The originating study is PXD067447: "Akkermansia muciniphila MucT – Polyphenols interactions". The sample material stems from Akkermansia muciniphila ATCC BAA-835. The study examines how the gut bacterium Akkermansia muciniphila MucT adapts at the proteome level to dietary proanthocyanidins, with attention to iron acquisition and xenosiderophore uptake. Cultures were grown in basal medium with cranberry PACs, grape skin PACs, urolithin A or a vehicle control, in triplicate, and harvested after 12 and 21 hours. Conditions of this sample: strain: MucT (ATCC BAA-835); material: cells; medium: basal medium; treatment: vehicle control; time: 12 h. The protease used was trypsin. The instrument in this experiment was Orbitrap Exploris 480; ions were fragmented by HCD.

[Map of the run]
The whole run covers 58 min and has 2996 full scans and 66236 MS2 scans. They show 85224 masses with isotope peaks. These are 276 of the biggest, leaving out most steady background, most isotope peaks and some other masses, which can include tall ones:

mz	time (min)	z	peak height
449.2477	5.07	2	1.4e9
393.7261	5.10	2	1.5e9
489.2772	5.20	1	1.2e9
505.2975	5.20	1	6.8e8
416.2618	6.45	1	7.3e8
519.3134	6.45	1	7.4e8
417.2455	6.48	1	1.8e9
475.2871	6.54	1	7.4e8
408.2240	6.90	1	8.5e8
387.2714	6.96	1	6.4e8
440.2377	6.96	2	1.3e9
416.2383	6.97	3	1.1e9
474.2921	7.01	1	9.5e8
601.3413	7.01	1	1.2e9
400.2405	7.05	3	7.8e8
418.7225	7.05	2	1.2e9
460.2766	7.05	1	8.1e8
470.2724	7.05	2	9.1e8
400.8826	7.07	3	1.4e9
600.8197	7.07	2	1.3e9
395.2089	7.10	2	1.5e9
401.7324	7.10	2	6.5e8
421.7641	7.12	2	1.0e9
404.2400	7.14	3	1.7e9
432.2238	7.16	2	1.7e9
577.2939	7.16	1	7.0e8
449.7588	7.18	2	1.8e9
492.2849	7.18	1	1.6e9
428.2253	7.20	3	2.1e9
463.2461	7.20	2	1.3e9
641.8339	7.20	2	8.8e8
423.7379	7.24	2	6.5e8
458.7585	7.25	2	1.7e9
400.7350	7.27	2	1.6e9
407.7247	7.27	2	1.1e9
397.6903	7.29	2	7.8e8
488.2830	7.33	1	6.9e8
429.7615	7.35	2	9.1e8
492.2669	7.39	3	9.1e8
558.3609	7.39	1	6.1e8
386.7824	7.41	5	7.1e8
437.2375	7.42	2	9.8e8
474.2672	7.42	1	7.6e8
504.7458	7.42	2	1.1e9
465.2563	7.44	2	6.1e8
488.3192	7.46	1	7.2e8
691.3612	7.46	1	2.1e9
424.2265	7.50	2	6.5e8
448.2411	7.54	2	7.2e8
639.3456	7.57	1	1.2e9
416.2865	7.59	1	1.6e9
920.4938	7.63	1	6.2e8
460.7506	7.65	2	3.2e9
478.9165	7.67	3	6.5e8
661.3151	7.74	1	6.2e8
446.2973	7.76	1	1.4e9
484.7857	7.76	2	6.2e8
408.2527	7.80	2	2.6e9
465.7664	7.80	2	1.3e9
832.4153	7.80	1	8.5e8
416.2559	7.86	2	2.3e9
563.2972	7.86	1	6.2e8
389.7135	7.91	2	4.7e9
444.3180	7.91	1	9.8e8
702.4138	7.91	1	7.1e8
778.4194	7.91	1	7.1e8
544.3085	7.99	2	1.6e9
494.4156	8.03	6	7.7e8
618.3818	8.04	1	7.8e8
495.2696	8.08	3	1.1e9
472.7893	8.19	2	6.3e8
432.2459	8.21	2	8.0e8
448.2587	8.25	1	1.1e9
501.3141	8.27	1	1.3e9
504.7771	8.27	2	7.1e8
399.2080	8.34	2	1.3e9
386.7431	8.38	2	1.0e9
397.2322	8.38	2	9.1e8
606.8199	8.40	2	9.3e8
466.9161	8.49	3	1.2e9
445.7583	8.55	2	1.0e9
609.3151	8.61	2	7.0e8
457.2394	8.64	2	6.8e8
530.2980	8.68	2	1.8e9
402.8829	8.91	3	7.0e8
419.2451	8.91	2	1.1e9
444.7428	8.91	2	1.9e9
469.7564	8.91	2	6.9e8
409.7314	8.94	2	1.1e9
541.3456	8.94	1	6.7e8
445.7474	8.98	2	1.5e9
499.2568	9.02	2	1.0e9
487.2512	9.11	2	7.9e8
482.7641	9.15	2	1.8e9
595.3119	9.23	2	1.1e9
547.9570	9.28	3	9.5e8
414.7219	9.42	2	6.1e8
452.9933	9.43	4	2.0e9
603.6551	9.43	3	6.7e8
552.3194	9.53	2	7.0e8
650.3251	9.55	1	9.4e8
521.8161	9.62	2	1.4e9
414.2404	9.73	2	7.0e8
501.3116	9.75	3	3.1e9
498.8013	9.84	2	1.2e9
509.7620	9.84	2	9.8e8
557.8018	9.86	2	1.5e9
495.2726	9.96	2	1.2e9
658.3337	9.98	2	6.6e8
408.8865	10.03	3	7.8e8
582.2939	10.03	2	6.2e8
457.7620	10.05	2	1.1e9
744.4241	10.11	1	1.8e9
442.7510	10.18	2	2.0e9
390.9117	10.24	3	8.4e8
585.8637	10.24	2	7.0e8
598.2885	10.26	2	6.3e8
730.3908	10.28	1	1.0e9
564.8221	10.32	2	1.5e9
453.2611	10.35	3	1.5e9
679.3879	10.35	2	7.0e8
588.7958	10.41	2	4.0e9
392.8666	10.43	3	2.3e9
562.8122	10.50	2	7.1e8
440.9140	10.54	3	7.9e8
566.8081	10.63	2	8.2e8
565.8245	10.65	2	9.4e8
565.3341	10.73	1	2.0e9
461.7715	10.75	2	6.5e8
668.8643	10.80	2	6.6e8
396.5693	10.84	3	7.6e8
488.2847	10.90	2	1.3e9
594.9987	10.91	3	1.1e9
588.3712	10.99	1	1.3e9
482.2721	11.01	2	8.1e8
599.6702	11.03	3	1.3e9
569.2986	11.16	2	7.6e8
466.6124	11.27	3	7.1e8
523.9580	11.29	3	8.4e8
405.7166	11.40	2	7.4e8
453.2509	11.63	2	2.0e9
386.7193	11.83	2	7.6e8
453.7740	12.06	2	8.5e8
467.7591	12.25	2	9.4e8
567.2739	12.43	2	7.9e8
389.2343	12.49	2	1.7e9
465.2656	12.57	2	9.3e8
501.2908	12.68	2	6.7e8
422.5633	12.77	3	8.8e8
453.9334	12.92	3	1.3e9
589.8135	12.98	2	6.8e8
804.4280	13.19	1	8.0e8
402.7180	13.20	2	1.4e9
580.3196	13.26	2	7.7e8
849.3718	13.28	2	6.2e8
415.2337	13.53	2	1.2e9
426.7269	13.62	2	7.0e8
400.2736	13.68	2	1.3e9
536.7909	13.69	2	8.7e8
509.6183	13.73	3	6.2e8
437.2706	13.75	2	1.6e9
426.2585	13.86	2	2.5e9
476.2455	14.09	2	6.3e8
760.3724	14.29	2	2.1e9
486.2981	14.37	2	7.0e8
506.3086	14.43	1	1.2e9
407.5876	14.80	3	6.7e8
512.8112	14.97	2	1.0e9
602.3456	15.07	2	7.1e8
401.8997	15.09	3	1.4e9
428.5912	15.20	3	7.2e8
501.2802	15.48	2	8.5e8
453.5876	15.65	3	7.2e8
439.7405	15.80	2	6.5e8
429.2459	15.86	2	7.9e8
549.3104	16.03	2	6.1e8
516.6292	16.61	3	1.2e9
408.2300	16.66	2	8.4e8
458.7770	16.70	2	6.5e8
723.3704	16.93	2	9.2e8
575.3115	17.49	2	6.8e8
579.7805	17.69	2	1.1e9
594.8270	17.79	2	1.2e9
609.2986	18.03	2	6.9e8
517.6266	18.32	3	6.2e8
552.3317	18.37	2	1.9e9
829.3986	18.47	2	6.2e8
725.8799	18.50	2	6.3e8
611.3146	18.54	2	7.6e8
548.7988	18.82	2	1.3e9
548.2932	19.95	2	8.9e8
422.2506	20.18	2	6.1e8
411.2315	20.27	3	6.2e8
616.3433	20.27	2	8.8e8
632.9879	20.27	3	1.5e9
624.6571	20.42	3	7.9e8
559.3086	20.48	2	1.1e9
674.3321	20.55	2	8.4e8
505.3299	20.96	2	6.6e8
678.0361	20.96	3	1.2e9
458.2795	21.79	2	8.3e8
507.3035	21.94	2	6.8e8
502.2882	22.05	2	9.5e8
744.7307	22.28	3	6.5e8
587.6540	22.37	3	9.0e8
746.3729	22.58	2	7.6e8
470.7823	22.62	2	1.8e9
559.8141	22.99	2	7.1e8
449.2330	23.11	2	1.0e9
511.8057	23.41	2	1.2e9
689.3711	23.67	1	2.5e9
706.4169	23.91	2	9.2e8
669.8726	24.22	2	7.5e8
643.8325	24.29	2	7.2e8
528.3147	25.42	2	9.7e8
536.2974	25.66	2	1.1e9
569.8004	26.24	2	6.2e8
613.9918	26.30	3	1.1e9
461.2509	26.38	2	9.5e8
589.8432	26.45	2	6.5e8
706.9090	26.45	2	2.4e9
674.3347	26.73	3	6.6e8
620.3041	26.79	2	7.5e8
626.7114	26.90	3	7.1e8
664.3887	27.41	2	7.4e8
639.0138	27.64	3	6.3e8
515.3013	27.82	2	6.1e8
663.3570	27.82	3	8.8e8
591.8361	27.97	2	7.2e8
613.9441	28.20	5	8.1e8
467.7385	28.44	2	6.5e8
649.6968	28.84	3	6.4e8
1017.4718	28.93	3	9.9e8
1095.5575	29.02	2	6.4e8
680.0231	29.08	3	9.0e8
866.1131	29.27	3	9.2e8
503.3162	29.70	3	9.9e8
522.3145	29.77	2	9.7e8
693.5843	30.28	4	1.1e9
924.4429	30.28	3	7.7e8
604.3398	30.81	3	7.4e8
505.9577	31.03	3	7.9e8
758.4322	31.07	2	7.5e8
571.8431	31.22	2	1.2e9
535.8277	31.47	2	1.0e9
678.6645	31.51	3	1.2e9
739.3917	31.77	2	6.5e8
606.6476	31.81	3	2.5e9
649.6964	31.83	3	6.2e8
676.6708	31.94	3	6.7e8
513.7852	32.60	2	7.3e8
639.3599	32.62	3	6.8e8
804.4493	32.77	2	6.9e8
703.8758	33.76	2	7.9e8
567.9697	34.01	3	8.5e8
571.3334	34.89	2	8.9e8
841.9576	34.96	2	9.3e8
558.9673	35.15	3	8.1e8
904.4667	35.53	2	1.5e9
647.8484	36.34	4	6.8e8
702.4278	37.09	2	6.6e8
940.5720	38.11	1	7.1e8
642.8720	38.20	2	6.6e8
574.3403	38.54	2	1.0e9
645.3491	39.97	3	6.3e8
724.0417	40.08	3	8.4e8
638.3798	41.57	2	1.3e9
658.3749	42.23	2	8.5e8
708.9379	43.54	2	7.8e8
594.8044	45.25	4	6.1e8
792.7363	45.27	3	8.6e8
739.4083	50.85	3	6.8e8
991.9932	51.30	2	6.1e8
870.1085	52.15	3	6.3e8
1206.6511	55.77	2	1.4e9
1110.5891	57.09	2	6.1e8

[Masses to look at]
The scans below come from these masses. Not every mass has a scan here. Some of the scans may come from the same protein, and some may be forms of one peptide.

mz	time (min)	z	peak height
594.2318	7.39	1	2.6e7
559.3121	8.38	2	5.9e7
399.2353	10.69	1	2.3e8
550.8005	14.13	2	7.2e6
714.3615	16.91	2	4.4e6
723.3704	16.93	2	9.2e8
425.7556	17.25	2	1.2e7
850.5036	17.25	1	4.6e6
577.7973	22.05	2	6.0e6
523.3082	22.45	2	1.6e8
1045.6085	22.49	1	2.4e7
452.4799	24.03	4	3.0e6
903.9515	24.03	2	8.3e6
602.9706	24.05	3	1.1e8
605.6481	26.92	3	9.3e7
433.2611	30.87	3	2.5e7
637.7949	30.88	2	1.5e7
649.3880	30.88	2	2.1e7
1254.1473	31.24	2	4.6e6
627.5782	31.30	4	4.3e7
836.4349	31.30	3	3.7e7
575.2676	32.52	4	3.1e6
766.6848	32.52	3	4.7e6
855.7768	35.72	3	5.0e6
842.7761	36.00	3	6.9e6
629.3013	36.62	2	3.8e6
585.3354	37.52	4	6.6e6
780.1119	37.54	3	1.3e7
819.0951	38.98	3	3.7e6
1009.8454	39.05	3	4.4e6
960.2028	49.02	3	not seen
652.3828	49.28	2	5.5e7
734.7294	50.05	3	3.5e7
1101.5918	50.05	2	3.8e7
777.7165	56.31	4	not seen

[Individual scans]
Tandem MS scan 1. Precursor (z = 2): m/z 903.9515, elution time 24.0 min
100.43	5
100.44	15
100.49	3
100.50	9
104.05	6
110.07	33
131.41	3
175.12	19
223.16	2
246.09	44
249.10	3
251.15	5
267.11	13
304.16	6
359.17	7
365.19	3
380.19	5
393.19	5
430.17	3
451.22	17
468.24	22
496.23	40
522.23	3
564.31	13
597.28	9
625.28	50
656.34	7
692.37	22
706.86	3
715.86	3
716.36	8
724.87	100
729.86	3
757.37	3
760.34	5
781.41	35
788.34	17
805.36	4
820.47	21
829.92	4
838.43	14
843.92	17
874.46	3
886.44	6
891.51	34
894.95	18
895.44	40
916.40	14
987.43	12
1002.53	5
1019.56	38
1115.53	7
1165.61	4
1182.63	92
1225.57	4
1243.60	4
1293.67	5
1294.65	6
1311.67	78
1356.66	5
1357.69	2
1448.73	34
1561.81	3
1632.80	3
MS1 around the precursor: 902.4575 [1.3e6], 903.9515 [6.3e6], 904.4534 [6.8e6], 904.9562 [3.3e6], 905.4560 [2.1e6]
Proposed peptide: MNIHEYQAKQLFER
How sure: very high, 99%
Source protein: Succinate--CoA ligase [ADP-forming] subunit beta (sucC, B2UMH5)
Peak annotations: 724.87: y11^2+, 1182.63: y9, 1311.67: y10, 625.28: b5, 246.09: b2, 895.44: precursor-NH3^2+, 496.23: b4, 1019.56: y8, 781.41: y12^2+, 1448.73: y11, 891.51: y7, 110.07: Imm-H, 468.24: a4, 692.37: y5, 820.47: y6, 175.12: y1, 894.95: precursor-H2O^2+, 788.34: b6, 838.43: y13^2+, 916.40: b7, 267.11: internal HE, 564.31: y4, 987.43: b8, 597.28: a5, 716.36: y11-NH3^2+, 656.34: y10^2+, 1115.53: b9, 359.17: b3, 1294.65: y10-NH3, 104.05: Imm-M, 304.16: y2, 251.15: internal IH, 380.19: internal IHE, 1002.53: y8-NH3, 1293.67: y10-H2O, 760.34: a6, 1356.66: b11, 1225.57: b10-H2O, 829.92: y13-NH3^2+, 715.86: y11-H2O^2+, 430.17: internal HEY, 1561.81: y12, 249.10: internal HE-H2O, 365.19: internal NIH, 223.16: internal IH-CO

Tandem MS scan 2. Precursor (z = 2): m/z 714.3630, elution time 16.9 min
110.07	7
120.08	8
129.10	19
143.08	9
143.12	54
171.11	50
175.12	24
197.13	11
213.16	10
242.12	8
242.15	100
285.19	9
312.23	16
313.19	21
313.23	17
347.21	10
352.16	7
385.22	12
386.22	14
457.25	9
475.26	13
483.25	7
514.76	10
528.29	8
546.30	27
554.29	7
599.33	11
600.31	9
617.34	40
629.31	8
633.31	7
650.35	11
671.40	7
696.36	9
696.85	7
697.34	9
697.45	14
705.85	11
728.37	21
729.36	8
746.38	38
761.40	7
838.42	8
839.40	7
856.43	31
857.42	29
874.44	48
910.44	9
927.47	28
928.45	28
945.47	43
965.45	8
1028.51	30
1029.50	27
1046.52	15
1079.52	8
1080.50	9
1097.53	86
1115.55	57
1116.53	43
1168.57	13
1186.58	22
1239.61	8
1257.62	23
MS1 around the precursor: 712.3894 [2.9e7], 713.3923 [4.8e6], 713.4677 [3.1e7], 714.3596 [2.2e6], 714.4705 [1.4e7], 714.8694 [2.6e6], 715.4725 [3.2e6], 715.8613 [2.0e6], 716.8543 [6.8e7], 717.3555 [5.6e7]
Proposed peptide: GIAAS[Dehydrated]TAQEAAQTAR
How sure: low, 50%
Other contenders: GIAAST[Dehydrated]AQEAAQTAR - low, 40%; other - very low, 10%
Too few site-determining ions to place the modification firmly.
Source protein: Succinate--CoA ligase [ADP-forming] subunit beta (sucC, B2UMH5)
Peak annotations, taking the likeliest candidate: 242.15: b3, 1097.53: y11-H2O, 1115.55: y11, 143.12: a2, 171.11: b2, 874.44: y8, 945.47: y9, 617.34: y6, 746.38: y7, 856.43: y8-H2O, 1028.51: y10-H2O, 857.42: y8-NH3, 927.47: y9-H2O, 928.45: y9-NH3, 546.30: y5, 1029.50: y10-NH3, 175.12: y1, 1257.62: y13, 1186.58: y12, 313.19: b4, 728.37: y7-H2O, 1046.52: y10, 1168.57: y12-H2O, 475.26: y4, 599.33: y6-H2O, 705.85: precursor-NH3^2+, 514.76: y10-H2O^2+, 600.31: y6-NH3, 143.08: internal AA, 457.25: y4-H2O, 285.19: a4, 629.31: y13^2+, 528.29: y5-H2O, 729.36: y7-NH3, 1239.61: y13-H2O, 242.12: internal AS[Dehydrated]T, 483.25: b6, 554.29: b7

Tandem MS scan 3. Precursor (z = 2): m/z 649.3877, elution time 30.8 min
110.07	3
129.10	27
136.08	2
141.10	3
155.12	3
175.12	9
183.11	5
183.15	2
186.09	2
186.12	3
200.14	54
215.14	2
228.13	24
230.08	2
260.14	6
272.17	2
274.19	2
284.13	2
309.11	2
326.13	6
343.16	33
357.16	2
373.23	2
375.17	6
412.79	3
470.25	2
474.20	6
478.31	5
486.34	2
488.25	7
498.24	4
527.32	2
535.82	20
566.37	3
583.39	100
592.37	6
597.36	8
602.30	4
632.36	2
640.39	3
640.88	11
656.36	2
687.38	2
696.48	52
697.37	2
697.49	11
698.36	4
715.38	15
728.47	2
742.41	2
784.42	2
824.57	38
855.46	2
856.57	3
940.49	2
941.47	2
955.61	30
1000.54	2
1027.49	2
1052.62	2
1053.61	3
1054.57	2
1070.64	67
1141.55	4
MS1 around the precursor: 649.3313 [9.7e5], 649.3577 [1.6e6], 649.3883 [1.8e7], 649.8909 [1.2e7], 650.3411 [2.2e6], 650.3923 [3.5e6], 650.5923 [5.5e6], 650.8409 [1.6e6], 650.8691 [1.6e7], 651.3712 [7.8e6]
Proposed peptide: NIDMKIPLVVR
How sure: very high, 99%
Source protein: Succinate--CoA ligase [ADP-forming] subunit beta (sucC, B2UMH5)
Peak annotations: 583.39: y5, 1070.64: y9, 200.14: a2, 696.48: y6, 824.57: y7, 343.16: b3, 955.61: y8, 228.13: b2, 535.82: y9^2+, 715.38: b6, 175.12: y1, 488.25: internal IDMK, 260.14: internal MK, 592.37: y10^2+, 474.20: b4, 326.13: b3-NH3, 375.17: internal DMK, 478.31: y8^2+, 602.30: b5, 698.36: b6-NH3, 1053.61: y9-NH3, 640.39: precursor-H2O^2+, 412.79: y7^2+, 486.34: y4, 274.19: y2, 373.23: internal MKI, 697.37: b6-H2O, 1052.62: y9-H2O

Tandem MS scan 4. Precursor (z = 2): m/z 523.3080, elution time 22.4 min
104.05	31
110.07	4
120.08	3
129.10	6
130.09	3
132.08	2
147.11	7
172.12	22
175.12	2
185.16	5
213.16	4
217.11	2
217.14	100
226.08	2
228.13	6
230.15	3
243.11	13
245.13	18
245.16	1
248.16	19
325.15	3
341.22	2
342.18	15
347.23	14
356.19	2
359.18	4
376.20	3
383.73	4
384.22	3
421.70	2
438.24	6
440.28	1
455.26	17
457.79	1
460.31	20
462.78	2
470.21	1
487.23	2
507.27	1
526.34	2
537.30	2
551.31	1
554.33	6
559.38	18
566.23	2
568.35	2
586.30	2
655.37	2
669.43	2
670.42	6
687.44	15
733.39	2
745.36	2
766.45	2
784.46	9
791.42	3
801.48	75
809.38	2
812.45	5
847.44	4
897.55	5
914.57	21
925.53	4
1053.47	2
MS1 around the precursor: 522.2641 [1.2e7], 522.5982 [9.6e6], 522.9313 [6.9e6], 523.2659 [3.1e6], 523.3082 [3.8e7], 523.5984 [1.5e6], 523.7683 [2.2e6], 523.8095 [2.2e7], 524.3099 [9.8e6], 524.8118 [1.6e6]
Proposed peptide: MLNQVLVTK
How sure: very high, 99%
Source protein: Succinate--CoA ligase [ADP-forming] subunit beta (sucC, B2UMH5)
Peak annotations: 217.14: a2, 801.48: y7, 104.05: Imm-M, 914.57: y8, 460.31: y4, 248.16: y2, 245.13: b2, 559.38: y5, 455.26: internal LNQV, 342.18: internal NQV, 687.44: y6, 347.23: y3, 243.11: internal NQ, 784.46: y7-NH3, 147.11: y1, 129.10: y1-H2O, 670.42: y6-NH3, 228.13: internal LN, 897.55: y8-NH3, 185.16: internal VL-CO, 359.18: b3, 213.16: internal VL, 130.09: y1-NH3, 230.15: y2-H2O, 586.30: b5, 341.22: internal QVL, 487.23: b4, 669.43: y6-H2O, 356.19: internal LNQ, 457.79: y8^2+, 470.21: b4-NH3

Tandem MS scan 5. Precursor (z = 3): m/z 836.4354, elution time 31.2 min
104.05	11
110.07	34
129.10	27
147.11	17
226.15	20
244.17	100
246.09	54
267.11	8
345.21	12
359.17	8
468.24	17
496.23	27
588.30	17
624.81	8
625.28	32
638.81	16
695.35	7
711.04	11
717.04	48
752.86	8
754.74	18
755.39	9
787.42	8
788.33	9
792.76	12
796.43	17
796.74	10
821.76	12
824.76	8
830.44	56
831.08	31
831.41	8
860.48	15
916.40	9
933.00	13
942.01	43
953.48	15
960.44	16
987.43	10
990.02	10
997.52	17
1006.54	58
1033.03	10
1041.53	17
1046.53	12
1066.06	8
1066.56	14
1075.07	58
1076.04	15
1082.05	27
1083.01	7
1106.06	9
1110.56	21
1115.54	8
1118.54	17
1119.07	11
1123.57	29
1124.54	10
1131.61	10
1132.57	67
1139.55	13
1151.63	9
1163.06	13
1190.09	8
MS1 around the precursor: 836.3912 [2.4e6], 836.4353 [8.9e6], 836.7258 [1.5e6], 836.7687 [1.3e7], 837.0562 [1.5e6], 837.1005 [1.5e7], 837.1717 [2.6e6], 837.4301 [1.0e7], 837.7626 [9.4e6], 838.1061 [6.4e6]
Against scan 1, the neutral mass is about 700.40 Da heavier. The peaks in common include that scan's b2, b3, b4, b5, b6, b7, b8 and b9. Moved by the same mass, divided by the ion's charge: that scan's y10^2+ to 1006.54 (y17^2+ here), y11^2+ to 1075.07 (y18^2+ here), y12^2+ to 1131.61 (y19^2+ here).
Proposed peptide: MNIHEYQAKQLFERFGVATPK
How sure: very high, 99%
Source protein: Succinate--CoA ligase [ADP-forming] subunit beta (sucC, B2UMH5)
Peak annotations: 244.17: y2, 1132.57: b19^2+, 1075.07: y18^2+, 1006.54: y17^2+, 830.44: precursor-H2O^3+, 246.09: b2, 717.04: y18^3+, 942.01: y16^2+, 110.07: Imm-H, 625.28: b5, 1123.57: b19-H2O^2+, 496.23: b4, 129.10: y1-H2O, 1082.05: b18^2+, 226.15: y2-H2O, 754.74: y19^3+, 468.24: a4, 147.11: y1, 997.52: y17-H2O^2+, 860.48: y15^2+, 1066.56: y18-NH3^2+, 933.00: y16-H2O^2+, 1046.53: b17^2+, 792.76: y20^3+, 345.21: y3, 104.05: Imm-M, 1131.61: y19^2+, 987.43: b8, 1151.63: y10, 916.40: b7, 788.33: b6, 359.17: b3, 1115.54: b9, 1066.06: y18-H2O^2+, 267.11: internal HE

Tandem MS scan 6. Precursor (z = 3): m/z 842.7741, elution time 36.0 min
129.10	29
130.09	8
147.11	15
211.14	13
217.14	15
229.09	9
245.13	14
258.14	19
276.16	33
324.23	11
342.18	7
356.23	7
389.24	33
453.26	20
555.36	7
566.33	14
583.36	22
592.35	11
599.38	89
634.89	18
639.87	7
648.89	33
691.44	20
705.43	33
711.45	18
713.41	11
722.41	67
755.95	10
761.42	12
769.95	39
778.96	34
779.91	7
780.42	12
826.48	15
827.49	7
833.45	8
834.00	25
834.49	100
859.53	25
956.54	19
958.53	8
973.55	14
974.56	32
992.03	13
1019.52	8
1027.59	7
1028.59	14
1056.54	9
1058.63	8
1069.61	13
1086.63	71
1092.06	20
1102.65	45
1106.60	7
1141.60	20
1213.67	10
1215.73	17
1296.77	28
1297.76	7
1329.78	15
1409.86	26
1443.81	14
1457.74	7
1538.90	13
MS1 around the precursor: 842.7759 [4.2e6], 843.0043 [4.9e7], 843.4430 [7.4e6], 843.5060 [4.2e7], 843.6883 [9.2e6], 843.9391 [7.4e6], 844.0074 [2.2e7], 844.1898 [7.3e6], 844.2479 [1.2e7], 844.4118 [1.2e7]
Proposed peptide: IMVAEAVDLKKEC[Propionamide]YFAILQDR
How sure: very low, 30%
Other contenders: MILGLGVESSFDLDRFEILNEK with an M+1 precursor - very low, 15%; other - low, 55%
The evidence is split between these peptides.
Source protein: Succinate--CoA ligase [ADP-forming] subunit beta (sucC, B2UMH5), if the peptide is right
Peak annotations, taking the likeliest candidate: 1092.06: y18^2+, 1141.60: y19^2+, 217.14: a2, 245.13: b2, 992.03: y16^2+, 1056.54: y17^2+

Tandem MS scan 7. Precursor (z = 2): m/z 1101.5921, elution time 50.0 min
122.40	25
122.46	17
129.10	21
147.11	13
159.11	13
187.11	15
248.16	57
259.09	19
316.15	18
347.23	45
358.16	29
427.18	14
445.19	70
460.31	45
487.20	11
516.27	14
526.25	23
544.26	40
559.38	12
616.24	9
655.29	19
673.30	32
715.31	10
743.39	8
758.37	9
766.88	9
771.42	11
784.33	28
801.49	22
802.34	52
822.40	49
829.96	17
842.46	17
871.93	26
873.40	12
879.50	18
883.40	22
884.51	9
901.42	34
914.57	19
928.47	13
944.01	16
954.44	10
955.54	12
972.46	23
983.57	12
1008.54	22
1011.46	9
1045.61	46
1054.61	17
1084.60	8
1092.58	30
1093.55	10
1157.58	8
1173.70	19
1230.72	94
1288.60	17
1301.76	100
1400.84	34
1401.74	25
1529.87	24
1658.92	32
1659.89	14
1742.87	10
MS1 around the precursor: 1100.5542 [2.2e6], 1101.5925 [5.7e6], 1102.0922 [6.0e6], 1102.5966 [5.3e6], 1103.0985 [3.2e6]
Against scan 4, this peptide measures about 1156.57 Da heavier. Shared peaks include that scan's y1, y2, y3, y4, y5, y7 and y8. Shifted by that mass: that scan's b5 to 1742.87 (b16 here).
Proposed peptide: SVEEVEEVAGKMLNQVLVTK
How sure: very high, 99%
Source protein: Succinate--CoA ligase [ADP-forming] subunit beta (sucC, B2UMH5)
Peak annotations: 1301.76: y12, 1230.72: y11, 445.19: b4, 248.16: y2, 802.34: b7, 822.40: b15^2+, 1045.61: y9, 460.31: y4, 347.23: y3, 544.26: b5, 901.42: b8, 1400.84: y13, 1658.92: y15, 673.30: b6, 1092.58: precursor-H2O^2+, 358.16: internal VEE, 784.33: b7-H2O, 871.93: b16^2+, 1529.87: y14, 972.46: b9, 526.25: b5-H2O, 1008.54: y18^2+, 801.49: y7, 883.40: b8-H2O, 129.10: y1-H2O, 914.57: y8, 1173.70: y10, 655.29: b6-H2O, 259.09: internal EE, 879.50: y16^2+, 316.15: b3, 1288.60: b12, 829.96: y15^2+, 944.01: y17^2+, 187.11: b2, 516.27: a5, 427.18: b4-H2O, 928.47: b17^2+, 147.11: y1, 159.11: a2, 559.38: y5, 487.20: internal EEVE, 1742.87: b16, 954.44: b9-H2O, 1011.46: b10-H2O, 758.37: b14^2+

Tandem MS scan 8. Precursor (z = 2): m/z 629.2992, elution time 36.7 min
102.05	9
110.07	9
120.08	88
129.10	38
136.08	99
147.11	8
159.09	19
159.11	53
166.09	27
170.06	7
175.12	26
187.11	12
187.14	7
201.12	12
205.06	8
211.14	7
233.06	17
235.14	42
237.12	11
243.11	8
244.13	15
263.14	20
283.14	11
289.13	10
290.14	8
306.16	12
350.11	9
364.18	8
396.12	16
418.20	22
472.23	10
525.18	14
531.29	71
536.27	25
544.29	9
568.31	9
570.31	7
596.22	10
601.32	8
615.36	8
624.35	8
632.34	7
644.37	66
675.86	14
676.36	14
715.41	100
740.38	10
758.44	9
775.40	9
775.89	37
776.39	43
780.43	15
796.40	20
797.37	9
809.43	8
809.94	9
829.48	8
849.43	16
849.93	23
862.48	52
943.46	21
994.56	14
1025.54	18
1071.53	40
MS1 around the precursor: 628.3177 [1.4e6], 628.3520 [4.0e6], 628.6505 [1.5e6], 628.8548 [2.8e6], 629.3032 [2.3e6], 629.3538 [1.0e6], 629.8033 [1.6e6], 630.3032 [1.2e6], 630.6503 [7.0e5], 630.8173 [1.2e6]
Proposed peptide: ECYFAILQDR
How sure: very high, 99%
Source protein: Succinate--CoA ligase [ADP-forming] subunit beta (sucC, B2UMH5)
Peak annotations: 715.41: y6, 136.08: Imm-Y, 120.08: Imm-F, 531.29: y4, 644.37: y5, 862.48: y7, 175.12: y1, 418.20: y3, 1025.54: y8, 233.06: b2, 396.12: b3, 525.18: b4-H2O, 596.22: b5-H2O, 102.05: a1, 205.06: a2, 290.14: y2

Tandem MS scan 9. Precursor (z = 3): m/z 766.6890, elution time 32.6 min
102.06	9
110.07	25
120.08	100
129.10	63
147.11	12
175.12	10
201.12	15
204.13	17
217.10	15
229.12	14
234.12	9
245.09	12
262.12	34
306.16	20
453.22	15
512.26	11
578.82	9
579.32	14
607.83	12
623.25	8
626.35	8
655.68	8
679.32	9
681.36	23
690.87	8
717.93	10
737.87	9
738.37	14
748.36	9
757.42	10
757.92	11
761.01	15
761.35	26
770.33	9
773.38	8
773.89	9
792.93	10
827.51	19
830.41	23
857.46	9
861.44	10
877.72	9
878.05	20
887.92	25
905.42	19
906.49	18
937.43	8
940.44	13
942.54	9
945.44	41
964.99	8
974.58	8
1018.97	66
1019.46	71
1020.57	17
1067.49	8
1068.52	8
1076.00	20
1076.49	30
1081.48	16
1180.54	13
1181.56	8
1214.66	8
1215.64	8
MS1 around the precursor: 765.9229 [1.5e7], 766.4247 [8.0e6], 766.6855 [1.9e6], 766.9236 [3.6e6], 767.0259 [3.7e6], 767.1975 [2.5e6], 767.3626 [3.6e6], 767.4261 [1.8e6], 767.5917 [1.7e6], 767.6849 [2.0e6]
Proposed peptide: FNFDDNALYRHPEIMEMR
How sure: very high, 99%
Source protein: Succinate--CoA ligase [ADP-forming] subunit beta (sucC, B2UMH5)
Peak annotations: 120.08: Imm-F, 1018.97: y16^2+, 945.44: y15^2+, 262.12: b2, 1076.49: y17^2+ isotope, 761.35: precursor-NH3^3+ isotope, 110.07: Imm-H, 887.92: y14^2+, 830.41: y13^2+, 306.16: y2, 1076.00: y17^2+, 905.42: y7, 761.01: precursor-NH3^3+, 453.22: y7^2+, 738.37: y11^2+ isotope, 245.09: b2-NH3, 175.12: y1, 737.87: y11^2+, 234.12: a2, 679.32: y5, 102.06: Imm-E, 773.38: y12^2+, 1067.49: y17-NH3^2+, 1181.56: y9-NH3

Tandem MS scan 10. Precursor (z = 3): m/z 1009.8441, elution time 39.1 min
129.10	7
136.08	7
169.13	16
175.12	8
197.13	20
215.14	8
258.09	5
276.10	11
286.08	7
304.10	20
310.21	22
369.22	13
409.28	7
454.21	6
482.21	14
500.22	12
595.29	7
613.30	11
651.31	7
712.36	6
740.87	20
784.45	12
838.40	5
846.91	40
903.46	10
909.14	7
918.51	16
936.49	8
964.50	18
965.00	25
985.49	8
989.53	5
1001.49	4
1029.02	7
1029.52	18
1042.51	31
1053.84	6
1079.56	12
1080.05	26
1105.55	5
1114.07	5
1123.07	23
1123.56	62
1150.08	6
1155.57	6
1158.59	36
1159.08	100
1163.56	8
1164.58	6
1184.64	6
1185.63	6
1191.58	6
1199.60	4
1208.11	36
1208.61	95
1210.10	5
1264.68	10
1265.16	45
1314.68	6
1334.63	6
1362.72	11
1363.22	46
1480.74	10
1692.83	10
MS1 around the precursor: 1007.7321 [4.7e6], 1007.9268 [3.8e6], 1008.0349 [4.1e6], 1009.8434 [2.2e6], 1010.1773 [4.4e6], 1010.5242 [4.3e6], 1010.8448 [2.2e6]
Proposed peptide: EC[Propionamide]PVIVASTEGGMDIEEVAATRPEAIIR
How sure: low, 40%
Other contenders: other - low, 60%
Source protein: Succinate--CoA ligase [ADP-forming] subunit beta (sucC, B2UMH5), if the peptide is right
Peak annotations: 1208.61: y23^2+ isotope, 1158.59: y22^2+, 1208.11: y23^2+, 1080.05: y20^2+ isotope, 965.00: y18^2+ isotope, 1123.07: y21^2+, 310.21: internal PVI, 304.10: b2, 964.50: y18^2+, 482.21: b4-H2O, 500.22: b4, 784.45: y14^2+, 1079.56: y20^2+, 1362.72: y26^2+, 613.30: b5, 276.10: a2, 1264.68: y24^2+, 175.12: y1, 595.29: b5-H2O, 1029.02: y19^2+, 286.08: b2-H2O, 409.28: internal PVIV, 712.36: b6, 1150.08: y22-NH3^2+, 1114.07: y21-H2O^2+, 1199.60: y23-NH3^2+

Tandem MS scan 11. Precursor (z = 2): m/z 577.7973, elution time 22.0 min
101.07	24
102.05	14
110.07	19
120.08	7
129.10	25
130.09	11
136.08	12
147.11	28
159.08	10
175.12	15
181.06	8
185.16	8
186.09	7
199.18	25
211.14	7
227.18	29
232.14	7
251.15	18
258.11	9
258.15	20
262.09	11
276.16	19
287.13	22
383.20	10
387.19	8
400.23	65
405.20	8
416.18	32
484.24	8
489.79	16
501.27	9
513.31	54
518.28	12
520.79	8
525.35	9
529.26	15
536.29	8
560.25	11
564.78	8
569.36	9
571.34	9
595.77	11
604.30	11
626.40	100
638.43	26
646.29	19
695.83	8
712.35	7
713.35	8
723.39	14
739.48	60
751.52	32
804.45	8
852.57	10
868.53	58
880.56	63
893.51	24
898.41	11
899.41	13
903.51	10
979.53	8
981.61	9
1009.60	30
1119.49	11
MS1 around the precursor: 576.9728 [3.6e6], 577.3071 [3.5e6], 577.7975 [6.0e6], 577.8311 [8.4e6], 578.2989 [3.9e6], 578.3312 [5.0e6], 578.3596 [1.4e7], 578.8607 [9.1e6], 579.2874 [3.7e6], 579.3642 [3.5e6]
Proposed peptide: NM[Oxidation]GLSQYVVK
How sure: low, 60%
Other contenders: other - low, 40%
Source protein: Succinate--CoA ligase [ADP-forming] subunit beta (sucC, B2UMH5), if the peptide is right
Peak annotations: 147.11: y1, 129.10: y1-H2O, 893.51: y8, 101.07: Imm-Q, 136.08: Imm-Y, 262.09: b2, 130.09: y1-NH3
Probable second peptide in the scan: TGQEIILPQR, 2+, precursor 577.83. Ions: 159.08: b2, 175.12: y1, 287.13: b3, 400.23: y3, 416.18: b4, 513.31: y4, 529.26: b5, 626.40: y5, 739.48: y6, 868.53: y7

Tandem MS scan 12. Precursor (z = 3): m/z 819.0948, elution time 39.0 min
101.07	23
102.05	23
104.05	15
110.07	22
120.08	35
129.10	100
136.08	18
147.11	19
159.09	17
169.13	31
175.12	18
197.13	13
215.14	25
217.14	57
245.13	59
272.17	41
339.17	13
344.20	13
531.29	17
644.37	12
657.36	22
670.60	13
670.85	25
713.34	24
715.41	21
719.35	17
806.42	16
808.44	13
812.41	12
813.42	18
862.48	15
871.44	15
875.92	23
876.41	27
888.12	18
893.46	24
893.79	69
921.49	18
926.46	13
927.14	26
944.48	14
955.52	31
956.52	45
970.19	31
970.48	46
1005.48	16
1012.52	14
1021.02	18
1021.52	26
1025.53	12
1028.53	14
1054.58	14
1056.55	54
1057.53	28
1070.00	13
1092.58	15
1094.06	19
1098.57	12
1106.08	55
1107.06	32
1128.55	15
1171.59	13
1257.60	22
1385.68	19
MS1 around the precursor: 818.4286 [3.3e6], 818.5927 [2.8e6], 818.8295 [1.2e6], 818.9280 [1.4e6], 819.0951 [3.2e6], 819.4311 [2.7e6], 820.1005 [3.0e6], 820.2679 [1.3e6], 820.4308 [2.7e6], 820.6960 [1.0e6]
Against scan 8, the neutral mass is about 1197.68 Da heavier. Shared peaks include scan 8's y1, y4, y5, y6, y7 and y8.
Proposed peptide: IMVAEAVDLKKECYFAILQDR
How sure: very high, 99%
Source protein: Succinate--CoA ligase [ADP-forming] subunit beta (sucC, B2UMH5)
Peak annotations: 245.13: b2, 217.14: a2, 1106.08: y19^2+, 1056.55: y18^2+, 956.52: y16^2+, 120.08: Imm-F, 1021.52: y17^2+ isotope, 101.07: Imm-Q, 102.05: Imm-E, 1257.60: y10, 715.41: y6, 1385.68: y11, 175.12: y1, 136.08: Imm-Y, 813.42: precursor-NH3^3+, 1021.02: y17^2+, 531.29: y4, 1128.55: y9, 862.48: y7, 104.05: Imm-M, 871.44: y14^2+, 1012.52: y17-NH3^2+, 1171.59: y20^2+, 344.20: b3, 644.37: y5, 1025.53: y8

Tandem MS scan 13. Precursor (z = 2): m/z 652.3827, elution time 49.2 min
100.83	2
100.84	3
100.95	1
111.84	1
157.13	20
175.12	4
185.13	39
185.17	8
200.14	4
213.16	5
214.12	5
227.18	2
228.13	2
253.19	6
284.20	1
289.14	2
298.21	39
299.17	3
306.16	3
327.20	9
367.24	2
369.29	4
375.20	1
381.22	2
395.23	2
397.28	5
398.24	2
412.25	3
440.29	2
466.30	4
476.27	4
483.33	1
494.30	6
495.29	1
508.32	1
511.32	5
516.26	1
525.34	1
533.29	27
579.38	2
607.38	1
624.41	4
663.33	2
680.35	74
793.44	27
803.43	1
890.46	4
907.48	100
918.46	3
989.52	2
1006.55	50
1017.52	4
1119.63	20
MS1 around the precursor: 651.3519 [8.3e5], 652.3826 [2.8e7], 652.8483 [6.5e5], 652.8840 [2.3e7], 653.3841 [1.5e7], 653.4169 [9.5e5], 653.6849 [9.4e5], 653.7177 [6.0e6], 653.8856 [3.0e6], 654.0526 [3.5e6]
Proposed peptide: ALLVNIFGGIMR
How sure: very high, 99%
Source protein: Succinate--CoA ligase [ADP-forming] subunit beta (sucC, B2UMH5)
Peak annotations: 907.48: y8, 680.35: y6, 1006.55: y9, 185.13: b2, 298.21: b3, 793.44: y7, 533.29: y5, 1119.63: y10, 157.13: a2, 327.20: internal LVN, 185.17: internal LV-CO, 494.30: b5-NH3, 397.28: b4, 213.16: internal LV, 511.32: b5, 214.12: internal VN, 175.12: y1, 476.27: y4, 890.46: y8-NH3, 369.29: a4, 624.41: b6, 200.14: internal NI-CO, 306.16: y2, 228.13: internal NI, 989.52: y9-NH3, 663.33: y6-NH3, 440.29: internal LLVN, 289.14: y2-NH3, 227.18: internal LL, 607.38: b6-NH3, 375.20: internal NIF, 516.26: y5-NH3, 483.33: a5

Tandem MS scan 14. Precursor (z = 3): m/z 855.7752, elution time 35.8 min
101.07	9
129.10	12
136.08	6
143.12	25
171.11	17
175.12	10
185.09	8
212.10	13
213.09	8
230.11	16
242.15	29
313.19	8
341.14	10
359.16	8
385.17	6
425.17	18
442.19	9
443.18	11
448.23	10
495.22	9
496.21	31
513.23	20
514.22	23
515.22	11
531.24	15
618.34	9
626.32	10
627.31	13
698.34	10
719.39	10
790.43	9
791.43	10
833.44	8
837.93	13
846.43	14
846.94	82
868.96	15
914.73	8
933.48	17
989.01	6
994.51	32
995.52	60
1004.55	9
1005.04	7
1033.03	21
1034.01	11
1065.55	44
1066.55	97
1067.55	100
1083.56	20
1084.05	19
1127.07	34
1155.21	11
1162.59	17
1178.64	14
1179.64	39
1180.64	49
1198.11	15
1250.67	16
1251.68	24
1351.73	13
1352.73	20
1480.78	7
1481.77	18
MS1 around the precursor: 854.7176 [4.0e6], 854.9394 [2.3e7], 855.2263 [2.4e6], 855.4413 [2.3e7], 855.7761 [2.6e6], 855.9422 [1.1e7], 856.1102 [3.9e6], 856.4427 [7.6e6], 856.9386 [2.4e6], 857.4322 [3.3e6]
Proposed peptide: GIAASTAQEAAQTARNMGLSQYVVK
How sure: high, 90%
Source protein: Succinate--CoA ligase [ADP-forming] subunit beta (sucC, B2UMH5)
Peak annotations: 1127.07: y21^2+, 242.15: b3, 143.12: a2, 1033.03: y19^2+, 1083.56: y20^2+, 171.11: b2, 933.48: y17^2+, 1162.59: y22^2+, 1198.11: y23^2+, 868.96: y16^2+, 129.10: y1-H2O, 101.07: Imm-Q, 313.19: b4, 833.44: y15^2+, 989.01: y18-NH3^2+, 136.08: Imm-Y
Probable second peptide in the scan: QTETAIAFGATGIGLCR, 2+, precursor 854.94. Ions: 175.12: y1, 230.11: b2, 359.16: b3, 448.23: y4, 531.24: b5, 618.34: y6, 719.39: y7, 790.43: y8, 994.51: y10, 1065.55: y11, 1178.64: y12

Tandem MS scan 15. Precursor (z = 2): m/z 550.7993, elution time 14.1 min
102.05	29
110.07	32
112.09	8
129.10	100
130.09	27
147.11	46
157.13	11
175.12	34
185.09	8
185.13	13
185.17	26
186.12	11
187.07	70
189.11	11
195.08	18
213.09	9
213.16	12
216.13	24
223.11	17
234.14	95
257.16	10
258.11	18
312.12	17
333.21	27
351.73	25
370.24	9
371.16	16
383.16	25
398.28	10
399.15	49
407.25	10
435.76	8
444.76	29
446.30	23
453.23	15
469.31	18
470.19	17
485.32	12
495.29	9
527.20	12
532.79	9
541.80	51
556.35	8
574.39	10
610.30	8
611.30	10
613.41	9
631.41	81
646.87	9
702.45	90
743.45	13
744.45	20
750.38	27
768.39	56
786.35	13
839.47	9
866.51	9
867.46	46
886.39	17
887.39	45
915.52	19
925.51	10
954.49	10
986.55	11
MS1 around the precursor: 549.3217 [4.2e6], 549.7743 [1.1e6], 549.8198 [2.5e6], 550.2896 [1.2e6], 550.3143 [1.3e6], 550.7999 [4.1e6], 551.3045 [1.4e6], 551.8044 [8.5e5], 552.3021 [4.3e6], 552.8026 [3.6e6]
Proposed peptide: [Gln->pyro-Glu]-QTGEAGKLVSK
How sure: very high, 99%
Source protein: Succinate--CoA ligase [ADP-forming] subunit beta (sucC, B2UMH5)
Peak annotations: 129.10: y1-H2O, 234.14: y2, 702.45: y7, 631.41: y6, 187.07: internal GE, 768.39: b8, 541.80: precursor-H2O^2+, 399.15: b4, 147.11: y1, 867.46: b9, 102.05: Imm-E, 444.76: y9^2+, 333.21: y3, 750.38: b8-H2O, 130.09: y1-NH3, 185.17: internal LV-CO, 351.73: y7^2+, 216.13: y2-H2O, 446.30: y4, 258.11: internal GEA, 195.08: b2-H2O, 470.19: b5, 371.16: a4, 527.20: b6, 213.16: internal LV, 186.12: internal GK, 398.28: internal GKLV, 954.49: b10, 257.16: internal AGK, 574.39: y5, 407.25: y8-H2O^2+, 213.09: b2, 613.41: y6-H2O, 839.47: a9, 495.29: y10^2+, 435.76: y9-H2O^2+, 185.09: a2

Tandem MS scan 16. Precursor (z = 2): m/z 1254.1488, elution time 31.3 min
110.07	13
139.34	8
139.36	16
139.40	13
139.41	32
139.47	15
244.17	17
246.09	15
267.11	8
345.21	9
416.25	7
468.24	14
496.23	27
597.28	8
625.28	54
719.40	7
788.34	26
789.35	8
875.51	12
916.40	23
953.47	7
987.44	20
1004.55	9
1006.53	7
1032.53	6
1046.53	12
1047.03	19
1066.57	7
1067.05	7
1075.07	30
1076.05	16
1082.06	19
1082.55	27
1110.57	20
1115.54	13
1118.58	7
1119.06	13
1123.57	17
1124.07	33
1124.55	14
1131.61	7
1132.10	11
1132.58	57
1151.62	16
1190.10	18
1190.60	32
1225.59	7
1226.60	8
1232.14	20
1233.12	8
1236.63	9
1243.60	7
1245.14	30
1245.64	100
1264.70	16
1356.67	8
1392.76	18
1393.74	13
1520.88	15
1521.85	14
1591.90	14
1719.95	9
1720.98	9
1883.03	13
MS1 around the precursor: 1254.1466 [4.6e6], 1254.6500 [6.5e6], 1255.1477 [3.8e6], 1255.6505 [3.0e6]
Same neutral mass as scan 5, in a different charge state and at about the same time. Recurring here: scan 5's b18^2+, b19^2+, y2, y3, y10, y17^2+, y18^2+ and y19^2+.
Proposed peptide: MNIHEYQAKQLFERFGVATPK
How sure: very high, 99%
Source protein: Succinate--CoA ligase [ADP-forming] subunit beta (sucC, B2UMH5)
Peak annotations: 1245.64: precursor-NH3^2+, 1132.58: b19^2+, 625.28: b5, 1124.07: b19-NH3^2+, 1245.14: precursor-H2O^2+, 1075.07: y18^2+, 496.23: b4, 788.34: b6, 916.40: b7, 987.44: b8, 1082.06: b18^2+, 1047.03: b17^2+ isotope, 1392.76: y12, 1123.57: b19-H2O^2+, 244.17: y2, 1151.62: y10, 1264.70: y11, 1520.88: y13, 246.09: b2, 1591.90: y14, 468.24: a4, 1883.03: y16, 110.07: Imm-H, 1115.54: b9, 875.51: y8, 1046.53: b17^2+, 1004.55: y9, 1719.95: y15, 345.21: y3, 597.28: a5, 1226.60: b10-H2O isotope, 267.11: internal HE, 1356.67: b11, 1131.61: y19^2+, 1243.60: b10, 416.25: y4, 1006.53: y17^2+, 1066.57: y18-NH3^2+, 1225.59: b10-H2O, 719.40: y7

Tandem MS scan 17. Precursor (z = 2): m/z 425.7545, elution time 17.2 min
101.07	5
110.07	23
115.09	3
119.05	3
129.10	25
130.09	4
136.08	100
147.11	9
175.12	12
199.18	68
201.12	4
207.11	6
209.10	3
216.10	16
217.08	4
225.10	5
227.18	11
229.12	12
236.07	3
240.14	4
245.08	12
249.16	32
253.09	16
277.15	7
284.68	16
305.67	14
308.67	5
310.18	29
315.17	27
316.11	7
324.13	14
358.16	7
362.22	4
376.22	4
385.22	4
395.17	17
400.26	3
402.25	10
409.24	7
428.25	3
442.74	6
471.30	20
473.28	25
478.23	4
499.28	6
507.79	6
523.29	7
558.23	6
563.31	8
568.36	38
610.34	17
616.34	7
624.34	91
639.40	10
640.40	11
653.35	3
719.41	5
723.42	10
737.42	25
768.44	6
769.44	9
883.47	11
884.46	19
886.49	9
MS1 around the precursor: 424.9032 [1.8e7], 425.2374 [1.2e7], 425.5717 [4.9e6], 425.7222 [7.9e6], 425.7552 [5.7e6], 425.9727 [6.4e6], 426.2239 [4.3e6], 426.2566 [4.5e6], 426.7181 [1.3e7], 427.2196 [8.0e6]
Proposed peptide: LITNVYK
How sure: very high, 99%
Source protein: Succinate--CoA ligase [ADP-forming] subunit beta (sucC, B2UMH5)
Peak annotations: 136.08: Imm-Y, 624.34: y5, 199.18: a2, 310.18: y2, 315.17: internal TNV, 737.42: y6, 129.10: y1-H2O, 227.18: b2, 147.11: y1, 409.24: y3, 523.29: y4, 719.41: y6-H2O, 478.23: internal TNVY, 130.09: y1-NH3, 428.25: internal ITNV
Probable second peptide in the scan: DHAAYQKYLHAQVR, 4+, precursor 425.72. Ions: 175.12: y1, 253.09: b2, 324.13: b3, 395.17: b4, 402.25: y3, 473.28: y4, 558.23: b5, 610.34: y5, 723.42: y6, 886.49: y7

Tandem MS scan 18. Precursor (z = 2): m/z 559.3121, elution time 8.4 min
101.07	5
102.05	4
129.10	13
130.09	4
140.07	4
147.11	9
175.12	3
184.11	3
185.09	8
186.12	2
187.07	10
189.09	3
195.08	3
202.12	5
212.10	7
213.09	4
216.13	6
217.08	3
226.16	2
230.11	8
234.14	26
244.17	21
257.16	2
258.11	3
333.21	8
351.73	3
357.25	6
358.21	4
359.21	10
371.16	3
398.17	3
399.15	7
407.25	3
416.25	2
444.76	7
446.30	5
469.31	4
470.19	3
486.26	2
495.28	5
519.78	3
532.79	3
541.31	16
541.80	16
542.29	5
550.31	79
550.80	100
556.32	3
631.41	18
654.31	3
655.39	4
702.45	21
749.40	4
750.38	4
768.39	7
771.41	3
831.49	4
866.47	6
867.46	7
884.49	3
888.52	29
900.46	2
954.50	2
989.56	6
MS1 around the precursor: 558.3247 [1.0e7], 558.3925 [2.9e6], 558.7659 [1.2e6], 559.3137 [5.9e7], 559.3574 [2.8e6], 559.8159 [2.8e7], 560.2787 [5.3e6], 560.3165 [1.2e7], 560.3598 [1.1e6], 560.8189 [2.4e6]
Against scan 15, this peptide measures about 17.03 Da heavier. Shared peaks include scan 15's y2, y3, y4, y6, y7, y7^2+, y9^2+ and y10^2+. Shifted by that mass: scan 15's b2 to 230.11, b9 to 884.49.
Proposed peptide: QTGEAGKLVSK
How sure: high, 90%
Source protein: Succinate--CoA ligase [ADP-forming] subunit beta (sucC, B2UMH5)
Peak annotations: 550.80: precursor-NH3^2+, 550.31: precursor-H2O^2+, 888.52: y9, 234.14: y2, 702.45: y7, 631.41: y6, 129.10: y1-H2O, 187.07: internal GE, 147.11: y1, 333.21: y3, 230.11: b2, 867.46: b9-NH3, 768.39: b8-NH3, 444.76: y9^2+, 399.15: b4-NH3, 212.10: b2-H2O, 989.56: y10, 866.47: b9-H2O, 216.13: y2-H2O, 495.28: y10^2+, 446.30: y4, 202.12: a2, 101.07: a1, 831.49: y8, 102.05: Imm-E, 213.09: b2-NH3, 130.09: y1-NH3, 407.25: y8-H2O^2+, 654.31: b7-H2O, 398.17: b4-H2O, 884.49: b9, 351.73: y7^2+, 258.11: internal GEA, 470.19: b5-NH3, 257.16: internal AGK, 416.25: y8^2+, 486.26: b10^2+, 954.50: b10-NH3, 186.12: internal GK

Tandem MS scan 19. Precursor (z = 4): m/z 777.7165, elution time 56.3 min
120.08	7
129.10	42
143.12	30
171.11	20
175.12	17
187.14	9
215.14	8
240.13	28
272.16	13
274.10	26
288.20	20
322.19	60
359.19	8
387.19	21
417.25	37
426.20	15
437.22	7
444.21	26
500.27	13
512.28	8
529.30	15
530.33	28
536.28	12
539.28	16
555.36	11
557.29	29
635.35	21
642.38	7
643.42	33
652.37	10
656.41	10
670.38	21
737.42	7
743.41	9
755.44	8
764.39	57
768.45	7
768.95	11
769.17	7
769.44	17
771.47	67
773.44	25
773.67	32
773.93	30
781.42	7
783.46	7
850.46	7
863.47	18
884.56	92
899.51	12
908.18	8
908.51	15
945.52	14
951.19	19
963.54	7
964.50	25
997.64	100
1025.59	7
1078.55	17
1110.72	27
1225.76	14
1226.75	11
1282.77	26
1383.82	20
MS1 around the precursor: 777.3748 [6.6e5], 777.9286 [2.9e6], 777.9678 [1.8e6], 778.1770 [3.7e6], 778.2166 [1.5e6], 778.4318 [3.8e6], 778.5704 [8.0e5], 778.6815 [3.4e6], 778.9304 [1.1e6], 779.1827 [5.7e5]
Proposed peptide: EHINPALGILPFQALKIAVALELTGPLLR
How sure: low, 60%
Other contenders: other - low, 40%
Source protein: Succinate--CoA ligase [ADP-forming] subunit beta (sucC, B2UMH5), if the peptide is right
Peak annotations: 288.20: y2, 175.12: y1, 945.52: b9, 555.36: y5, 656.41: y6, 120.08: Imm-F
Probable second peptide in the scan: GITGDILLQLLELR, 2+, precursor 777.47. Ions: 171.11: b2, 272.16: b3, 417.25: y3, 444.21: b5, 557.29: b6, 643.42: y5, 670.38: b7, 771.47: y6, 884.56: y7, 997.64: y8, 1110.72: y9, 1225.76: y10, 1383.82: y12

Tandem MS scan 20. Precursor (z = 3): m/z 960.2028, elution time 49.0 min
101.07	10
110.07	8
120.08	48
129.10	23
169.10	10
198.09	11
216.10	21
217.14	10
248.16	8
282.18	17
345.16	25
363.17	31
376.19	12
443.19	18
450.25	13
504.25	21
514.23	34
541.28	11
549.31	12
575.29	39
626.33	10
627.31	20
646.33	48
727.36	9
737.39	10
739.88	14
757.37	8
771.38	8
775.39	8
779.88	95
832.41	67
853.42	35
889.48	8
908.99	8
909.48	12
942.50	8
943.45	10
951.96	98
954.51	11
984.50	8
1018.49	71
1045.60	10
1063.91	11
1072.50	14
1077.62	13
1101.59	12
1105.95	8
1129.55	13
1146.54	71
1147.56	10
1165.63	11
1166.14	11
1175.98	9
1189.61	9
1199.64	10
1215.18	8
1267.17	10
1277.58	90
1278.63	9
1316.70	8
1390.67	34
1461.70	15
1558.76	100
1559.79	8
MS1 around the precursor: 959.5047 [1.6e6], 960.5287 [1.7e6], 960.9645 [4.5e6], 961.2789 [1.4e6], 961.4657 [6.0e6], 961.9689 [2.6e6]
Proposed peptide: GGVHVVKSVEEVEEVAGKMLNQVLVTK
How sure: low, 60%
Other contenders: other - low, 40%
Source protein: Succinate--CoA ligase [ADP-forming] subunit beta (sucC, B2UMH5), if the peptide is right
Peak annotations: 129.10: y1-H2O, 1461.70: b14-NH3, 739.88: b14^2+, 450.25: b5, 1101.59: y20^2+, 909.48: b18-NH3^2+ isotope, 549.31: b6, 954.51: precursor-NH3^3+, 1165.63: y21^2+, 1045.60: y9, 101.07: Imm-Q, 110.07: Imm-H, 1559.79: b15-H2O, 908.99: b18-NH3^2+, 1215.18: y22^2+, 248.16: y2
Probable second peptide in the scan: QSFPALMQWWAAQNSR, 2+, precursor 960.97. Ions: 216.10: b2, 363.17: b3, 376.19: y3, 504.25: y4, 575.29: y5, 646.33: y6, 775.39: b7, 832.41: y7, 1018.49: y8, 1146.54: y9, 1277.58: y10, 1390.67: y11, 1558.76: y13

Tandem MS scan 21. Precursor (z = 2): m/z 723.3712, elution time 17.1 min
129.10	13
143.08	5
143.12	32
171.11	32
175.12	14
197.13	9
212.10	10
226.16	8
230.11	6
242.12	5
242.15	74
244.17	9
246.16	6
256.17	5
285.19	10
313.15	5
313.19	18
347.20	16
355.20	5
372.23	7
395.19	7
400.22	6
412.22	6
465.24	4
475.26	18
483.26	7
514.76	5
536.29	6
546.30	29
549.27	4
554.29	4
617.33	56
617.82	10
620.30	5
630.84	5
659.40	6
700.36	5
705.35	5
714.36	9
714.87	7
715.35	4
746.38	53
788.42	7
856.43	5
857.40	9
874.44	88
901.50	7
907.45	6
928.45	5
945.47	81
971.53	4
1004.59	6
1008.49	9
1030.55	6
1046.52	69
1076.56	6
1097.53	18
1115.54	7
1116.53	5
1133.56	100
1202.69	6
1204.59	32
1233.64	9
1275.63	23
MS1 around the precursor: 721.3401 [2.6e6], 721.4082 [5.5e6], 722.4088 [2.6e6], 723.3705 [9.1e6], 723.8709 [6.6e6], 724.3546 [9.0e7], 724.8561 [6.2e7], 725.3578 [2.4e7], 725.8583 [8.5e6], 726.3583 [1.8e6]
Compared with scan 14, this peptide measures about 1119.58 Da lighter. Shared peaks include that scan's b2, b3 and b4.
Proposed peptide: GIAASTAQEAAQTAR
How sure: very high, 99%
Source protein: Succinate--CoA ligase [ADP-forming] subunit beta (sucC, B2UMH5)
Peak annotations: 1133.56: y11, 874.44: y8, 945.47: y9, 242.15: b3, 1046.52: y10, 617.33: y6, 746.38: y7, 171.11: b2, 143.12: a2, 1204.59: y12, 546.30: y5, 1275.63: y13, 475.26: y4, 313.19: b4, 347.20: y3, 175.12: y1, 212.10: internal QT-H2O, 285.19: a4, 714.36: precursor-H2O^2+, 483.26: b6-H2O, 1115.54: y11-H2O, 372.23: a5, 246.16: y2, 400.22: b5, 230.11: internal QT, 1116.53: y11-NH3, 700.36: b8, 856.43: y8-H2O, 143.08: internal AA, 514.76: y10-H2O^2+, 256.17: internal IAA, 928.45: y9-NH3, 554.29: b7-H2O

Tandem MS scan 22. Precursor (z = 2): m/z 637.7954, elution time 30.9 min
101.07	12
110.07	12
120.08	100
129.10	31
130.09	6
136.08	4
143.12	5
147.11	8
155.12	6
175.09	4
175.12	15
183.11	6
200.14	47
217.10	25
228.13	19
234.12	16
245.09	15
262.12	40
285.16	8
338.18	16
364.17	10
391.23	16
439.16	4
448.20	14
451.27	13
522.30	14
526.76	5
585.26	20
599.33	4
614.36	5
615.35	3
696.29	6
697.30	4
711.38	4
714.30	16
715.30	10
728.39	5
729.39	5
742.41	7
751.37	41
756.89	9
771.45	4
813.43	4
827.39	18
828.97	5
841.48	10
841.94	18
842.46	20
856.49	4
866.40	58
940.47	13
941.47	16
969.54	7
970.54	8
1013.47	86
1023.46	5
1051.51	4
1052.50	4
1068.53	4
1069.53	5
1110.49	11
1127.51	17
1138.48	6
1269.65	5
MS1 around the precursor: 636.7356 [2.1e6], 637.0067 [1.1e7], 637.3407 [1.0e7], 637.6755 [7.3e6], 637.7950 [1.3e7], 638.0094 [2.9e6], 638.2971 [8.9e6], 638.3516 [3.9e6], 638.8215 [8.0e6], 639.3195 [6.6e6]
Proposed peptide: FNFDDNALYR
How sure: very high, 99%
Source protein: Succinate--CoA ligase [ADP-forming] subunit beta (sucC, B2UMH5)
Peak annotations: 120.08: Imm-F, 1013.47: y8, 866.40: y7, 751.37: y6, 262.12: b2, 1127.51: y9, 338.18: y2, 234.12: a2, 245.09: b2-NH3, 175.12: y1, 522.30: y4, 451.27: y3, 1110.49: y9-NH3, 136.08: Imm-Y
Probable second peptide in the scan: NLGLKDSLQLLEHGEDK, 3+, precursor 637.01. Ions: 147.11: y1, 228.13: b2, 285.16: b3, 448.20: y4, 585.26: y5, 714.30: y6, 728.39: b7, 827.39: y7, 841.48: b8, 940.47: y8, 969.54: b9, 1068.53: y9

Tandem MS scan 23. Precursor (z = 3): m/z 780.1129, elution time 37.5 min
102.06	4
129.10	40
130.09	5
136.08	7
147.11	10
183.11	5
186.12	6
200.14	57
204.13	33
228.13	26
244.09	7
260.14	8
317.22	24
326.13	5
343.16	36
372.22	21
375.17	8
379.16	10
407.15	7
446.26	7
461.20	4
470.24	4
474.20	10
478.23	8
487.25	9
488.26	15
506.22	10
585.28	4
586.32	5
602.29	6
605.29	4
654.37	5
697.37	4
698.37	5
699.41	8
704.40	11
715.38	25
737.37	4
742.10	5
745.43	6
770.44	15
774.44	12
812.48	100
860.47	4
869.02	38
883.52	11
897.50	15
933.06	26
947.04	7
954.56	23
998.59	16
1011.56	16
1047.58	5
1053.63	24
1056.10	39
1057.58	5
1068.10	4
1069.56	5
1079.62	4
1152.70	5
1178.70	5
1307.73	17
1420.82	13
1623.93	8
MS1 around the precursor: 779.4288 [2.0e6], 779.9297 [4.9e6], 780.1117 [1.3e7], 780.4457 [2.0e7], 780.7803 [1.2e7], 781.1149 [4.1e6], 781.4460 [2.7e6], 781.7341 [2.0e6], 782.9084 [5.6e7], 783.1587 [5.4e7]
Compared with scan 3, this peptide measures about 1040.56 Da heavier. The peaks in common include scan 3's b2, b3, b4, b5 and b6. Moved by the same mass, divided by the ion's charge: that scan's y5 to 1623.93 (y15 here), y7^2+ to 933.06 (y17^2+ here), y8^2+ to 998.59 (y18^2+ here), y9^2+ to 1056.10 (y19^2+ here).
Proposed peptide: NIDMKIPLVVRLEGTNVEIGK
How sure: very high, 99%
Source protein: Succinate--CoA ligase [ADP-forming] subunit beta (sucC, B2UMH5)
Peak annotations: 812.48: y15^2+, 200.14: a2, 129.10: y1-H2O, 1056.10: y19^2+, 869.02: y16^2+, 343.16: b3, 204.13: y2, 933.06: y17^2+, 228.13: b2, 715.38: b6, 317.22: y3, 998.59: y18^2+, 1011.56: b18^2+, 897.50: b16^2+, 488.26: internal IDMK, 774.44: precursor-NH3^3+, 704.40: y19^3+, 474.20: b4, 147.11: y1, 1623.93: y15, 260.14: internal MK, 375.17: internal DMK, 947.04: b17^2+, 446.26: y4, 602.29: b5, 186.12: y2-H2O, 1047.58: y19-NH3^2+, 326.13: b3-NH3, 130.09: y1-NH3, 742.10: y20^3+, 697.37: b6-H2O, 102.06: Imm-E, 585.28: b5-NH3, 1068.10: b19^2+
Probable second peptide in the scan: AGDYVVALAIVDPQK, 2+, precursor 779.93. Ions: 244.09: b3, 372.22: y3, 407.15: b4, 487.25: y4, 506.22: b5, 586.32: y5, 605.29: b6, 699.41: y6, 770.44: y7, 883.52: y8, 954.56: y9, 1053.63: y10, 1152.70: y11

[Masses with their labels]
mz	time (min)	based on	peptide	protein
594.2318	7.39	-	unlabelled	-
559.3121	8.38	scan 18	QTGEAGKLVSK	sucC
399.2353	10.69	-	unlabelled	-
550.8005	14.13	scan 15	[Gln->pyro-Glu]-QTGEAGKLVSK	sucC
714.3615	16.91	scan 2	GIAAS[Dehydrated]TAQEAAQTAR (site uncertain)	sucC
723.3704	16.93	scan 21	GIAASTAQEAAQTAR	sucC
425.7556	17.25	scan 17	LITNVYK	sucC
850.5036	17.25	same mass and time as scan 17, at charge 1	LITNVYK	sucC
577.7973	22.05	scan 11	NM[Oxidation]GLSQYVVK (uncertain)	sucC, if the peptide is right
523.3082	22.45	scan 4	MLNQVLVTK	sucC
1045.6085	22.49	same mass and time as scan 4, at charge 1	MLNQVLVTK	sucC
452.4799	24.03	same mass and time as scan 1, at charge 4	MNIHEYQAKQLFER	sucC
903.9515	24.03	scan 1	MNIHEYQAKQLFER	sucC
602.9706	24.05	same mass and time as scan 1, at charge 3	MNIHEYQAKQLFER	sucC
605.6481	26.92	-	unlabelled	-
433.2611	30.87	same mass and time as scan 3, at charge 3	NIDMKIPLVVR	sucC
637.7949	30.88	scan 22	FNFDDNALYR	sucC
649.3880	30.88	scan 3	NIDMKIPLVVR	sucC
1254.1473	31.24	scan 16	MNIHEYQAKQLFERFGVATPK	sucC
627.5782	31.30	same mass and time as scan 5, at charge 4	MNIHEYQAKQLFERFGVATPK	sucC
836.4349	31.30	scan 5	MNIHEYQAKQLFERFGVATPK	sucC
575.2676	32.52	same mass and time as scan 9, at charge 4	FNFDDNALYRHPEIMEMR	sucC
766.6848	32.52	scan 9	FNFDDNALYRHPEIMEMR	sucC
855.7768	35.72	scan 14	GIAASTAQEAAQTARNMGLSQYVVK	sucC
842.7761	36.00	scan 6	IMVAEAVDLKKEC[Propionamide]YFAILQDR (only a guess)	sucC, if the peptide is right
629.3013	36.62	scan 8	ECYFAILQDR	sucC
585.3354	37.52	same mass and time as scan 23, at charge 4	NIDMKIPLVVRLEGTNVEIGK	sucC
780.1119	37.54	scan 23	NIDMKIPLVVRLEGTNVEIGK	sucC
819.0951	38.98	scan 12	IMVAEAVDLKKECYFAILQDR	sucC
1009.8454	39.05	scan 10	EC[Propionamide]PVIVASTEGGMDIEEVAATRPEAIIR (only a guess)	sucC, if the peptide is right
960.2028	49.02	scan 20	GGVHVVKSVEEVEEVAGKMLNQVLVTK (uncertain)	sucC, if the peptide is right
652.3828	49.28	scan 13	ALLVNIFGGIMR	sucC
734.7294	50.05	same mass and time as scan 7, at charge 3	SVEEVEEVAGKMLNQVLVTK	sucC
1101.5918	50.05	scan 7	SVEEVEEVAGKMLNQVLVTK	sucC
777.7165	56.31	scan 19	EHINPALGILPFQALKIAVALELTGPLLR (uncertain)	sucC, if the peptide is right

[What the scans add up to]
- Scans 1, 2, 3, 4, 5, 7, 8, 9, 12, 13, 14, 15, 16, 17, 18, 21, 22 and 23: 15 peptides of Succinate--CoA ligase [ADP-forming] subunit beta (sucC, B2UMH5). These scans cover residues 1-46, 72-123, 187-193, 223-240, 320-331 and 345-365 of its 393 residues. Scans 6, 10, 11, 19 and 20 may belong here too.